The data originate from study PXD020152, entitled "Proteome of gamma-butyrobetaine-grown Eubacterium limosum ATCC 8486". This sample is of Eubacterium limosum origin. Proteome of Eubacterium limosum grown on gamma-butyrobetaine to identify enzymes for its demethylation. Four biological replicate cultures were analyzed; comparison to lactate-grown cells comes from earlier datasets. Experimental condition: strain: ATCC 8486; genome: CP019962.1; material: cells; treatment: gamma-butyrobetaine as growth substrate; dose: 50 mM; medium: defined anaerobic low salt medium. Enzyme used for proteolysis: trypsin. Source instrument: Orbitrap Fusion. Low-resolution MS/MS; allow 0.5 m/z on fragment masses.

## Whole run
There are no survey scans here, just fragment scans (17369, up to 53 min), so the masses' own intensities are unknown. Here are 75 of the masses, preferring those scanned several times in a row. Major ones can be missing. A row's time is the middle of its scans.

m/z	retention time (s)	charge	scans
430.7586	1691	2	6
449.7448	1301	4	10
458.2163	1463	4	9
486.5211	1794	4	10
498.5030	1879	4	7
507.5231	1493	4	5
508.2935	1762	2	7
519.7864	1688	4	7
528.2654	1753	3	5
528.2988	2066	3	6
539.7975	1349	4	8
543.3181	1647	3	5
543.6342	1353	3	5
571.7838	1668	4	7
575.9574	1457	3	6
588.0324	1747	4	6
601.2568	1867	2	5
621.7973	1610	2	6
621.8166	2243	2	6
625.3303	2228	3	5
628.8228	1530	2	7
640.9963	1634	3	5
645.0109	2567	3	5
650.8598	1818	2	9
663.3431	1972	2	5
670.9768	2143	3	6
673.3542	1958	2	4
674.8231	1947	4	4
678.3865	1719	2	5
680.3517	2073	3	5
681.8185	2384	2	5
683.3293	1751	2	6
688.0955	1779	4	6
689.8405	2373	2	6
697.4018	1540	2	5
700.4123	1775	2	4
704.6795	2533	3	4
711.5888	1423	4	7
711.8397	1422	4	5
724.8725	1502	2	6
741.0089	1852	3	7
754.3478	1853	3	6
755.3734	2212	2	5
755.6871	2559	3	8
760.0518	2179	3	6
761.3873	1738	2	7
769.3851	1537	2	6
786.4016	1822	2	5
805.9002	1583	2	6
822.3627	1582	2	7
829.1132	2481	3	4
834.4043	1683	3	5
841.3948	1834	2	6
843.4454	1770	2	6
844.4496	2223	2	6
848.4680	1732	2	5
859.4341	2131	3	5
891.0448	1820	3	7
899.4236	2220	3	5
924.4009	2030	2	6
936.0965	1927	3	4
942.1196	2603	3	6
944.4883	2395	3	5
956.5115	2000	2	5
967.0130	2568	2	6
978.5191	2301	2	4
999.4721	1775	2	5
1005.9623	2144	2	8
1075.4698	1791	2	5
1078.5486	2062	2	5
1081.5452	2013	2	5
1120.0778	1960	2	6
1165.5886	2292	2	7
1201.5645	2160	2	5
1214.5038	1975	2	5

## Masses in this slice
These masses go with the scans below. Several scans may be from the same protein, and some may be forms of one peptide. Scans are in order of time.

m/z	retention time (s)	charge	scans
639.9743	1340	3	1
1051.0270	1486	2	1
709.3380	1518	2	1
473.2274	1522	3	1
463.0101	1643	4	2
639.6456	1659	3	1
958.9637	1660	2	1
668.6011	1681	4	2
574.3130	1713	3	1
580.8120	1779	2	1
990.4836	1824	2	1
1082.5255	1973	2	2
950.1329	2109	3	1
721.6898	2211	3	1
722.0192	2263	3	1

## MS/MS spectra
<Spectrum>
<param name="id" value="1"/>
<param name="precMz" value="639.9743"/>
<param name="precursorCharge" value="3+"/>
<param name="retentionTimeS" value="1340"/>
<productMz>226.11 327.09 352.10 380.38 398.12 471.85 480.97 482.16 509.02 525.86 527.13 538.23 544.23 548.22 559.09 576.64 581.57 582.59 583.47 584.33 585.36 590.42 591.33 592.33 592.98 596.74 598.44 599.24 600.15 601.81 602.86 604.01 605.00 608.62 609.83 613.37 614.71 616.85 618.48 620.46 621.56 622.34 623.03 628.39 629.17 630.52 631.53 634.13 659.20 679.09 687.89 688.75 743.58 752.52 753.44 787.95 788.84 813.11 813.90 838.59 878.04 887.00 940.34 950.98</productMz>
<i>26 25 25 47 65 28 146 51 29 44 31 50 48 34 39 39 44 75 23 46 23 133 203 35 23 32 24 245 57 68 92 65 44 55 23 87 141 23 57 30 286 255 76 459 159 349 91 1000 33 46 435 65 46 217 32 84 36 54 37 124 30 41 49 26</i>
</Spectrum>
Assignment: QNTAEGIENEIN(deam)KAEEK
P(correct): 0.55
Competing matches: QNTAEGIEN(deam)EINKAEEK 0.40
Same sequence; the site is what is uncertain.
Labelled peaks (top candidate): 538.23 y9^2+, 602.86 y10^2+ +E, 687.89 y12^2+ +GI, 752.52 y13^2+ +E, 787.95 y14^2+ +A, 838.59 y15^2+ +T, 544.23 b5, 226.11 b2-NH3, 591.33 b11-H2O^2+ or y16-H2O^3+, 634.13 precursor-H2O^3+

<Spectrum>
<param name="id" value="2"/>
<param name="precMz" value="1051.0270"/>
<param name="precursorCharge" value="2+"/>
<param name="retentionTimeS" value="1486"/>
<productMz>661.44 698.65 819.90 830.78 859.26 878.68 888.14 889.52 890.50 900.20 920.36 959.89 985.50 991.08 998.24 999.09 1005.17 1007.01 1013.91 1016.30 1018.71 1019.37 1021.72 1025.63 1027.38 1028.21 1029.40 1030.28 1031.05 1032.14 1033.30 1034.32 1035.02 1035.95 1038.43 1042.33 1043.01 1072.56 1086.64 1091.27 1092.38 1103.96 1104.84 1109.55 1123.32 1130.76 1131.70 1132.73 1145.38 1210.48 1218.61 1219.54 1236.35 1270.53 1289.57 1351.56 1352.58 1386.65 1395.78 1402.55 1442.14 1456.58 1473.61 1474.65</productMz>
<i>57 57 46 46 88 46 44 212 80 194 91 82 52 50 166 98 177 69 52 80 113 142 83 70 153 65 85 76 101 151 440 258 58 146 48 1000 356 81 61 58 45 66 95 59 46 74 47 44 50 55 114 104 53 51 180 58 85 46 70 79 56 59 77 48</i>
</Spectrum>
Assignment: QEQEIALASQNDIKEQEK
P(correct): 0.90
Labelled peaks: 661.44 y5, 889.52 y7 +DI, 1218.61 y10 +SQN, 1289.57 y11 +A, 985.50 y8-H2O, 1042.33 precursor-H2O^2+, 890.50 y7 iso1, 1219.54 y10 iso1

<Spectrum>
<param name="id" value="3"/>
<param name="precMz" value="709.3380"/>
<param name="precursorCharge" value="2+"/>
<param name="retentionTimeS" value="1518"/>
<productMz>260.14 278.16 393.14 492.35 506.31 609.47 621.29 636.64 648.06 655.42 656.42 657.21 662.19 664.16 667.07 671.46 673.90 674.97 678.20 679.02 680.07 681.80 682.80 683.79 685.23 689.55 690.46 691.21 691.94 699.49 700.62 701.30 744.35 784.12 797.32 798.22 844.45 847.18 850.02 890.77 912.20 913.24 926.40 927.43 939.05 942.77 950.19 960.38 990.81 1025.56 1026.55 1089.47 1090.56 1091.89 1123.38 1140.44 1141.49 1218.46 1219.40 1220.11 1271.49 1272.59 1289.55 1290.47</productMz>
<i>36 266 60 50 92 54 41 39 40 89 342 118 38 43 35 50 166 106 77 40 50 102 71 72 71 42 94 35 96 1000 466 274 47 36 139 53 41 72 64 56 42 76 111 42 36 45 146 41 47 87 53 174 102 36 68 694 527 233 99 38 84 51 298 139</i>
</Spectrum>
Assignment: KAEYEYQIDMK
P(correct): 0.99
Labelled peaks: 278.16 y2 +MK, 393.14 y3 +D, 506.31 y4 +I, 797.32 y6 +YQ, 926.40 y7 +E, 1089.47 y8 +Y, 1218.46 y9 +E, 1289.55 y10 +A, 492.35 b4, 621.29 b5 +E, 912.20 b7 +YQ, 1025.56 b8 +I, 1140.44 b9 +D, 1271.49 b10 +M, 260.14 y2-H2O, 1123.38 b9-NH3, 701.30 precursor-NH3^2+, 798.22 y6 iso1, 927.43 y7 iso1, 1026.55 b8 iso1, 1090.56 y8 iso1, 1141.49 b9 iso1, 1219.40 y9 iso1, 1290.47 y10 iso1

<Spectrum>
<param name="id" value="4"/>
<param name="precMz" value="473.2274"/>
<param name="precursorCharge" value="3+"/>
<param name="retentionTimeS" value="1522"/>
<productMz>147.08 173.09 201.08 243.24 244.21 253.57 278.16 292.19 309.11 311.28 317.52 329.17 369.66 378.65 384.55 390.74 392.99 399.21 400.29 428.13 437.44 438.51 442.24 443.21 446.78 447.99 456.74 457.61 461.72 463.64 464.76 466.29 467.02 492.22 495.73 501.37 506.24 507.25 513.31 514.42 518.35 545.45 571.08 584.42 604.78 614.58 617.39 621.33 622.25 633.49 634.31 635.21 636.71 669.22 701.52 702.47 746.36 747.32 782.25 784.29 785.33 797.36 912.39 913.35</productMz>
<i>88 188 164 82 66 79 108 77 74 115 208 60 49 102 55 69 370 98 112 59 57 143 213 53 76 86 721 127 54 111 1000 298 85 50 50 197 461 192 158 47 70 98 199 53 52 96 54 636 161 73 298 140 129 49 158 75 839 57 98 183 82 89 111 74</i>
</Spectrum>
The same neutral mass as scan 3, in a different charge state and at about the same time. Shared peaks include that scan's b4, b5, b7, y2, y4 and y6.
Assignment: KAEYEYQIDMK
P(correct): 0.99
Labelled peaks: 147.08 y1 +K, 278.16 y2 +M, 506.24 y4 +ID, 253.57 y4^2+, 634.31 y5 +Q, 317.52 y5^2+, 797.36 y6 +Y, 399.21 y6^2+, 463.64 y7^2+ +E, 545.45 y8^2+ +Y, 329.17 b3 +KAE, 492.22 b4 +Y, 621.33 b5 +E, 311.28 b5^2+, 784.29 b6 +Y, 912.39 b7 +Q, 456.74 b7^2+, 513.31 b8^2+ +I, 571.08 b9^2+ +D, 392.99 b6^2+ or y3, 507.25 y4 iso1, 622.25 b5 iso1, 635.21 y5 iso1, 785.33 b6 iso1, 913.35 b7 iso1

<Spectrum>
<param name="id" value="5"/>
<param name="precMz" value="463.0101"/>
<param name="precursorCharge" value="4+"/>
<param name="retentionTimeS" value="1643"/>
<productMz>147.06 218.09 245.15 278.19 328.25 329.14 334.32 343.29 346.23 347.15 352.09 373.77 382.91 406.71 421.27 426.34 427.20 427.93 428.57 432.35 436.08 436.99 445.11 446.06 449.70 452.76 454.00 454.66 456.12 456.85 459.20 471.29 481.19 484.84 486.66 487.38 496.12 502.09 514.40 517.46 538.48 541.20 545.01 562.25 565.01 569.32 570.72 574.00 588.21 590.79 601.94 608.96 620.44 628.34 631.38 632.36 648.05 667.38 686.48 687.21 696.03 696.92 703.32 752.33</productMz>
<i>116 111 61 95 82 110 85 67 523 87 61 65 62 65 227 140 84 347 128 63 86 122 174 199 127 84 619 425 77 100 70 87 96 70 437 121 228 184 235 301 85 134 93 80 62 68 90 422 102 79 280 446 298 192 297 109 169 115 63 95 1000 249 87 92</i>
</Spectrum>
Assignment: KLLAENQHVLDELQAK
P(correct): 0.99
Labelled peaks: 147.06 y1 +K, 218.09 y2 +A, 346.23 y3 +Q, 459.20 y4 +L, 588.21 y5 +E, 703.32 y6 +D, 590.79 y10^2+, 648.05 y11^2+ +N, 432.35 y11^3+, 426.34 b4, 278.19 b5^2+ +E, 517.46 b9^2+, 574.00 b10^2+ +L, 631.38 b11^2+ +D, 696.03 b12^2+ +E, 752.33 b13^2+ +L, 329.14 y3-NH3, 565.01 b10-H2O^2+

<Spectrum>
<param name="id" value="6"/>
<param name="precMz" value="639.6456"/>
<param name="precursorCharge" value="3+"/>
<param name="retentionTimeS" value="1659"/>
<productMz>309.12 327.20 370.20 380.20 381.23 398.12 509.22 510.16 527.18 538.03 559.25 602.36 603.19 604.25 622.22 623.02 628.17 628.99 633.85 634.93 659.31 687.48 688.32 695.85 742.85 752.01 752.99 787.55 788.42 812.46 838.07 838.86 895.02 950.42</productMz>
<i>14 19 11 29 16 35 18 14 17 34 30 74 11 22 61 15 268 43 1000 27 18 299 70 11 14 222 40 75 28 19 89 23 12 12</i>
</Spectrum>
Assignment: QNTAEGIENEINKAEEK
P(correct): 0.99
Labelled peaks: 604.25 y5, 538.03 y9^2+, 602.36 y10^2+ +E, 687.48 y12^2+ +GI, 752.01 y13^2+ +E, 787.55 y14^2+ +A, 838.07 y15^2+ +T, 559.25 y15^3+, 398.12 b4-NH3, 633.85 precursor-H2O^3+

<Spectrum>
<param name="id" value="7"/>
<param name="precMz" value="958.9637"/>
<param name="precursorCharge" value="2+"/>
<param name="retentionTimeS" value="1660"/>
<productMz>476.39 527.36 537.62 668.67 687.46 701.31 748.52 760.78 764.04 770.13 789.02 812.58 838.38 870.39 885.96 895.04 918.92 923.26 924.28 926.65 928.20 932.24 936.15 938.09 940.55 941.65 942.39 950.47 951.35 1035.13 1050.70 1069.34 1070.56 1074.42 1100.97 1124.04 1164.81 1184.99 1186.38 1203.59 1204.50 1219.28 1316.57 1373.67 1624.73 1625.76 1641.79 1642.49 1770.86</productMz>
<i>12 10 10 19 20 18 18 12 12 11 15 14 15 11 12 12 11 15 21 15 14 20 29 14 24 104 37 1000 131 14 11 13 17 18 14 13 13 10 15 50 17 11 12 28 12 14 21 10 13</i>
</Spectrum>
Assignment: QNTAEGIENEINKAEEK
P(correct): 0.99
Labelled peaks: 1203.59 y10, 1373.67 y12 +GI, 1641.79 b15, 942.39 y8-H2O, 940.55 b9-NH3, 1204.50 y10 iso1

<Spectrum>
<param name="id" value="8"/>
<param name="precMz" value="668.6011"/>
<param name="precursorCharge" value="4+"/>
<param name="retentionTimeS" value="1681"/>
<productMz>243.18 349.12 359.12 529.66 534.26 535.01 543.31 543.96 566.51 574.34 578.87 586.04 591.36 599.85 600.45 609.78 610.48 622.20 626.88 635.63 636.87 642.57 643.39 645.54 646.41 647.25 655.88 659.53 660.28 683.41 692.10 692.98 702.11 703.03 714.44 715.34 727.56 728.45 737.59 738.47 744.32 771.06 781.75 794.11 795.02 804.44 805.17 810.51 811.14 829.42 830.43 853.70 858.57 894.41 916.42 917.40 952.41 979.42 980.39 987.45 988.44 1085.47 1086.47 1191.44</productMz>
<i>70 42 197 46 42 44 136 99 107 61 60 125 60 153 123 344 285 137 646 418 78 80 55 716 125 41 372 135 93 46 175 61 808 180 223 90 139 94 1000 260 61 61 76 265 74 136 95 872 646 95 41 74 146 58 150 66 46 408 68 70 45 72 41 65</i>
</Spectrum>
Assignment: LESLKQEQEIALASQNDIKEQEK
P(correct): 0.99
Labelled peaks: 566.51 y9^2+, 609.78 y10^2+ +S, 645.54 y11^2+ +A, 702.11 y12^2+ +L, 737.59 y13^2+ +A, 794.11 y14^2+ +I, 858.57 y15^2+ +E, 243.18 b2 +LE, 1085.47 b9, 599.85 b10^2+ +I, 635.63 b11^2+ +A, 692.10 b12^2+ +L, 727.56 b13^2+ +A, 771.06 b14^2+ +S, 543.31 b9^2+ or a5, 810.51 y21^3+ or b7-H2O, 1086.47 b9 iso1

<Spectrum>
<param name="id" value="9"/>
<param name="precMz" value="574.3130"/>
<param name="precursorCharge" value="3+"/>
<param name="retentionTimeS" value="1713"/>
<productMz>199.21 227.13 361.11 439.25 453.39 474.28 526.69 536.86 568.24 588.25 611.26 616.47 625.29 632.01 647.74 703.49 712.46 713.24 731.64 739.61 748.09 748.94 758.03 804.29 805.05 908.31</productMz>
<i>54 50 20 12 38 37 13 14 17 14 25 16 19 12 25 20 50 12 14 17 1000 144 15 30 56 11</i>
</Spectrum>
Assignment: LLAENQHVLDELQAK
P(correct): 0.99
Labelled peaks: 647.74 y11^2+, 712.46 y12^2+ +E, 748.09 y13^2+ +A, 804.29 y14^2+ +L, 227.13 b2 +LL, 453.39 b8^2+, 199.21 a2

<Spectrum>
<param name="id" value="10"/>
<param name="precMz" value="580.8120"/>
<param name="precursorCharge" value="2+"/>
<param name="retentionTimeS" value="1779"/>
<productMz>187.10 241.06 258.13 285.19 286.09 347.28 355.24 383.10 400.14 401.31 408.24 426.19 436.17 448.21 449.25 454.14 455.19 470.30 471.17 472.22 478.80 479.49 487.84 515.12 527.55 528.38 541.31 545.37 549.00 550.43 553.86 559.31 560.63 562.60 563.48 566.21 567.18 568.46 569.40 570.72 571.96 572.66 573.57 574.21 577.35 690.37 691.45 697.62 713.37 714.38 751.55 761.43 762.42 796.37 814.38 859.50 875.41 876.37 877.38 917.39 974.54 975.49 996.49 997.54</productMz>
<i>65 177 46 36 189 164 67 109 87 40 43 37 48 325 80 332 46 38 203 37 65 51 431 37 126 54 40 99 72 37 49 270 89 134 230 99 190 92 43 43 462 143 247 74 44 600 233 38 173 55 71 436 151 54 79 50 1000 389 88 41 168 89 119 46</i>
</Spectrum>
Assignment: N(deam)AVNALETTVK
P(correct): 0.95
Labelled peaks: 347.28 y3 +TVK, 448.21 y4 +T, 577.35 y5 +E, 690.37 y6 +L, 761.43 y7 +A, 875.41 y8 +N, 974.54 y9 +V, 487.84 y9^2+, 187.10 b2 +N(deam)A, 286.09 b3 +V, 400.14 b4 +N, 471.17 b5 +A, 713.37 b7 +LE, 814.38 b8 +T, 559.31 y5-H2O, 383.10 b4-NH3, 454.14 b5-NH3, 566.21 b6-H2O, 567.18 b6-NH3, 796.37 b8-H2O, 996.49 b10-H2O, 258.13 a3, 571.96 precursor-H2O^2+, 449.25 y4 iso1, 455.19 b5-NH3 iso1, 472.22 b5 iso1, 691.45 y6 iso1, 714.38 b7 iso1, 762.42 y7 iso1, 876.37 y8 iso1, 975.49 y9 iso1

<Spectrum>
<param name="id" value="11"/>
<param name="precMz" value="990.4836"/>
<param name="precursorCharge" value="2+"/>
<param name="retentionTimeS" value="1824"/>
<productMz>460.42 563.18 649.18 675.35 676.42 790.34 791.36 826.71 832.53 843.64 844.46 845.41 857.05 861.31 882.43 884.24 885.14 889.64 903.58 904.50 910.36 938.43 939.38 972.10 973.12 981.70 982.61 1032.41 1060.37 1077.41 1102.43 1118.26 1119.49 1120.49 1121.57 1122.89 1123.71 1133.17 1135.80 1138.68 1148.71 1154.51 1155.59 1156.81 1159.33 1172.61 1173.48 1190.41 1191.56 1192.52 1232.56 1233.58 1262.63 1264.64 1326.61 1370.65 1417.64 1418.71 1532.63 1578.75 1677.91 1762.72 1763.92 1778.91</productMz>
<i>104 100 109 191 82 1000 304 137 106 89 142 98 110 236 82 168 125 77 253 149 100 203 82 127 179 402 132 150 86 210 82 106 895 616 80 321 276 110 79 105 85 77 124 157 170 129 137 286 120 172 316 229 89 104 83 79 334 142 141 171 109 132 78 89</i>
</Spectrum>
Assignment: VNSFDGQISEINTN(deam)LEAK
P(correct): 0.55
Competing matches: VNSFDGQISEIN(deam)TNLEAK 0.40
Same sequence; the site is what is uncertain.
Labelled peaks (top candidate): 790.34 y7, 1032.41 y9 +EI, 1119.49 y10 +S, 1232.56 y11 +I, 1417.64 y13 +GQ, 1532.63 y14 +D, 563.18 b5, 861.31 b8 +GQI, 1077.41 b10 +SE, 1190.41 b11 +I, 1762.72 b16, 1102.43 y10-NH3, 1060.37 b10-NH3, 1173.48 b11-NH3, 981.70 precursor-H2O^2+, 791.36 y7 iso1, 1120.49 y10 iso1, 1191.56 b11 iso1, 1233.58 y11 iso1, 1418.71 y13 iso1, 1763.92 b16 iso1

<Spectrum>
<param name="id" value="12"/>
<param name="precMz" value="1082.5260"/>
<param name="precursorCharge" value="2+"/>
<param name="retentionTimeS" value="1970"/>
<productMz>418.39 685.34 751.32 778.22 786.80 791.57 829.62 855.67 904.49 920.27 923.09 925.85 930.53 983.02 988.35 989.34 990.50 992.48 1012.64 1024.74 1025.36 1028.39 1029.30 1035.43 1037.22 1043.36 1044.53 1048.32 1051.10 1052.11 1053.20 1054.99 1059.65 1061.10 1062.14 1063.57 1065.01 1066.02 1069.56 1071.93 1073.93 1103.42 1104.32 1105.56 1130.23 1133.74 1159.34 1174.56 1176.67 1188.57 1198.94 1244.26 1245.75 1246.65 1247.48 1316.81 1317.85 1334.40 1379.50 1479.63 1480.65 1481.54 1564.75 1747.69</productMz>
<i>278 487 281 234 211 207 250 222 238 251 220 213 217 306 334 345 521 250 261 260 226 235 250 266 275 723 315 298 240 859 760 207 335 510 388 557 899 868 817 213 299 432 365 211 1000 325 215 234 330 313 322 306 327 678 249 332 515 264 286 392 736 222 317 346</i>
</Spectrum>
Assignment: ADAEQAVYAAADN(deam)SLAAIAAEK
P(correct): 0.85
Labelled peaks: 418.39 y4, 786.80 y8, 988.35 y10 +N(deam)S, 1103.42 y11 +D, 1174.56 y12 +A, 1245.75 y13 +A, 1316.81 y14 +A, 1479.63 y15 +Y, 685.34 b7, 990.50 b10 +YAA, 1176.67 b12 +AD, 1104.32 y11 iso1

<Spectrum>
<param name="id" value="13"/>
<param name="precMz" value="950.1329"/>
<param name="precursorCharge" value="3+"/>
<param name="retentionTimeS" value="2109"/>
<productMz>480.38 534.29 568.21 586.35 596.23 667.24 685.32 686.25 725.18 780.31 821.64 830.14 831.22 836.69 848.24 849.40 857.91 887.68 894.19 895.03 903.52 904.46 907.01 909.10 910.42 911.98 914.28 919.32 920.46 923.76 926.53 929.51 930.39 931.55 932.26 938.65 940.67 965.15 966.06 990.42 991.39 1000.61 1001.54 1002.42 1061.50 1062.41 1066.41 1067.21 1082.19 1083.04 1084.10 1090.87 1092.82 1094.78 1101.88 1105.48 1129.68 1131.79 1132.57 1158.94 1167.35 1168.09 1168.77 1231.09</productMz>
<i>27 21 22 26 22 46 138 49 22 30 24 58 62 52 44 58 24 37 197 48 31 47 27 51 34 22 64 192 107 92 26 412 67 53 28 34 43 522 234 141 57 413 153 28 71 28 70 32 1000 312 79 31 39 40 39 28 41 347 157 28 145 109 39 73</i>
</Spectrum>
Assignment: ADAEQAVYAAADNSLAAIAAEKEAEAQR picked at isotope +1
P(correct): 0.90
Labelled peaks: 894.19 y17^2+, 929.51 y18^2+ +A, 965.15 y19^2+ +A, 1000.61 y20^2+ +A, 1082.19 y21^2+ +Y, 1131.79 y22^2+ +V, 1167.35 y23^2+ +A, 1231.09 y24^2+ +Q, 586.35 b6, 685.32 b7 +V, 919.32 b9 +YA, 990.42 b10 +A, 1061.50 b11 +A, 568.21 b6-H2O, 920.46 b9 iso1, 991.39 b10 iso1, 1062.41 b11 iso1

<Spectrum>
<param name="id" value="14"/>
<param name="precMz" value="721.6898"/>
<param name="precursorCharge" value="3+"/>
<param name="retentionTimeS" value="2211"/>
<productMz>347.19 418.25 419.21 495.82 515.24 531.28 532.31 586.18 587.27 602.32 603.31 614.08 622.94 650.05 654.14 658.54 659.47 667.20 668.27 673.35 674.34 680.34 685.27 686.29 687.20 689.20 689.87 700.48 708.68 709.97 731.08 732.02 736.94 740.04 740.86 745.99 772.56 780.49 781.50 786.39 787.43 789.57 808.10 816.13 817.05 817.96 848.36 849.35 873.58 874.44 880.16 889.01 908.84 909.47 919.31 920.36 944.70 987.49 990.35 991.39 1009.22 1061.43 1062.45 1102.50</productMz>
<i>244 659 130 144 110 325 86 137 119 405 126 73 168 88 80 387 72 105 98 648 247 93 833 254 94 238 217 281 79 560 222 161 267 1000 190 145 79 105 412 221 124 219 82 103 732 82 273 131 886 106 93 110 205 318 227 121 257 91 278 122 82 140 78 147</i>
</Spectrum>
Against scan 12, this peptide measures about 0.99 Da lighter. Shared peaks include scan 12's b7, b10, y4 and y8.
Assignment: ADAEQAVYAAADNSLAAIAAEK
P(correct): 0.99
Labelled peaks: 347.19 y3 +AEK, 418.25 y4 +A, 531.28 y5 +I, 602.32 y6 +A, 673.35 y7 +A, 786.39 y8 +L, 987.49 y10 +NS, 1102.50 y11 +D, 622.94 y13^2+ +AA, 658.54 y14^2+ +A, 740.04 y15^2+ +Y, 789.57 y16^2+ +V, 889.01 y18^2+ +QA, 515.24 b5, 586.18 b6 +A, 685.27 b7 +V, 848.36 b8 +Y, 919.31 b9 +A, 990.35 b10 +A, 1061.43 b11 +A, 689.20 b14^2+ +DNS, 745.99 b15^2+ +L, 781.50 b16^2+ +A, 817.05 b17^2+ +A, 908.84 b19^2+ +IA, 1009.22 b21^2+ +AE, 614.08 y13-H2O^2+, 736.94 b15-H2O^2+, 772.56 b16-H2O^2+, 873.58 b18^2+ or y9, 944.70 b20^2+ or y19-H2O^2+, 419.21 y4 iso1, 532.31 y5 iso1, 603.31 y6 iso1, 674.34 y7 iso1, 686.29 b7 iso1, 787.43 y8 iso1, 849.35 b8 iso1, 920.36 b9 iso1, 991.39 b10 iso1, 1062.45 b11 iso1

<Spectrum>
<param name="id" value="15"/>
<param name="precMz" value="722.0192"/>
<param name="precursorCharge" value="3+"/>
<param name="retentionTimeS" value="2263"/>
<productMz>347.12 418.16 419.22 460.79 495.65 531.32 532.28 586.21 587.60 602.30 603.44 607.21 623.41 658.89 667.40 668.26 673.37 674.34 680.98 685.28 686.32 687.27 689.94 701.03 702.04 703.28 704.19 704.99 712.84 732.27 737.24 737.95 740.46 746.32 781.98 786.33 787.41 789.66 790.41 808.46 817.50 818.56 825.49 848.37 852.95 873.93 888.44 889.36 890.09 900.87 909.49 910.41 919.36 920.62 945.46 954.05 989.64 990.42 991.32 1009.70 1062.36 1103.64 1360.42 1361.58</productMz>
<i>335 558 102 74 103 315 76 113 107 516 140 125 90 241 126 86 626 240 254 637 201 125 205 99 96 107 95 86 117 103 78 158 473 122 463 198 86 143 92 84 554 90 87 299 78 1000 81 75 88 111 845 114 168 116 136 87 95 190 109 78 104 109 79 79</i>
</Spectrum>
Same neutral mass as scan 12, at another charge, but 5 min later. Shared peaks include that scan's b7, b10, y4, y8 and y11.
Assignment: ADAEQAVYAAADN(deam)SLAAIAAEK
P(correct): 0.80
Labelled peaks: 347.12 y3 +AEK, 418.16 y4 +A, 531.32 y5 +I, 602.30 y6 +A, 673.37 y7 +A, 786.33 y8 +L, 1103.64 y11 +DN(deam)S, 623.41 y13^2+ +AA, 658.89 y14^2+ +A, 740.46 y15^2+ +Y, 825.49 y17^2+ +AV, 954.05 y19^2+ +EQ, 989.64 y20^2+ +A, 586.21 b6, 685.28 b7 +V, 848.37 b8 +Y, 919.36 b9 +A, 990.42 b10 +A, 689.94 b14^2+, 746.32 b15^2+ +L, 781.98 b16^2+ +A, 817.50 b17^2+ +A, 873.93 b18^2+ +I, 909.49 b19^2+ +A, 1009.70 b21^2+ +AE, 1360.42 b14-H2O, 680.98 b14-H2O^2+, 737.24 b15-H2O^2+, 808.46 b17-H2O^2+, 419.22 y4 iso1, 532.28 y5 iso1, 603.44 y6 iso1, 674.34 y7 iso1, 686.32 b7 iso1, 787.41 y8 iso1, 991.32 b10 iso1, 1361.58 b14-H2O iso1

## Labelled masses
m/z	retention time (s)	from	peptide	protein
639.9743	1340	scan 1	QNTAEGIENEIN(deam)KAEEK (site uncertain)	Peptidoglycan DD-metalloendopeptidase family protein (A0AAC9W4N0)
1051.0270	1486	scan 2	QEQEIALASQNDIKEQEK	Peptidoglycan DD-metalloendopeptidase family protein (A0AAC9W4N0)
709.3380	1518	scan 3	KAEYEYQIDMK	Peptidoglycan DD-metalloendopeptidase family protein (A0AAC9W4N0)
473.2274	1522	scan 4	KAEYEYQIDMK	Peptidoglycan DD-metalloendopeptidase family protein (A0AAC9W4N0)
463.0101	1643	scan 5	KLLAENQHVLDELQAK	Peptidoglycan DD-metalloendopeptidase family protein (A0AAC9W4N0)
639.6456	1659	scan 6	QNTAEGIENEINKAEEK	Peptidoglycan DD-metalloendopeptidase family protein (A0AAC9W4N0)
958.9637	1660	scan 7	QNTAEGIENEINKAEEK	Peptidoglycan DD-metalloendopeptidase family protein (A0AAC9W4N0)
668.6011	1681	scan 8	LESLKQEQEIALASQNDIKEQEK	Peptidoglycan DD-metalloendopeptidase family protein (A0AAC9W4N0)
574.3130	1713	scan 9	LLAENQHVLDELQAK	Peptidoglycan DD-metalloendopeptidase family protein (A0AAC9W4N0)
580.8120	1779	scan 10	N(deam)AVNALETTVK	Peptidoglycan DD-metalloendopeptidase family protein (A0AAC9W4N0)
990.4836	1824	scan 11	VNSFDGQISEINTN(deam)LEAK (site uncertain)	Peptidoglycan DD-metalloendopeptidase family protein (A0AAC9W4N0)
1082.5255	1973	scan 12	ADAEQAVYAAADN(deam)SLAAIAAEK	Peptidoglycan DD-metalloendopeptidase family protein (A0AAC9W4N0)
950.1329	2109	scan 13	ADAEQAVYAAADNSLAAIAAEKEAEAQR picked at isotope +1	Peptidoglycan DD-metalloendopeptidase family protein (A0AAC9W4N0)
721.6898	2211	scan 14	ADAEQAVYAAADNSLAAIAAEK	Peptidoglycan DD-metalloendopeptidase family protein (A0AAC9W4N0)
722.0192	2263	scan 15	ADAEQAVYAAADN(deam)SLAAIAAEK (uncertain)	Peptidoglycan DD-metalloendopeptidase family protein (A0AAC9W4N0), if the peptide is right

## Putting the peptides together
- Scans 1, 2, 3, 4, 5, 6, 7, 8, 9, 10, 11, 12, 13 and 14: 10 peptides of Peptidoglycan DD-metalloendopeptidase family protein (B2M23_18130, A0AAC9W4N0). These scans cover residues 43-70, 78-95, 157-167 and 183-249 of its 424 residues. Scan 15 may belong here too.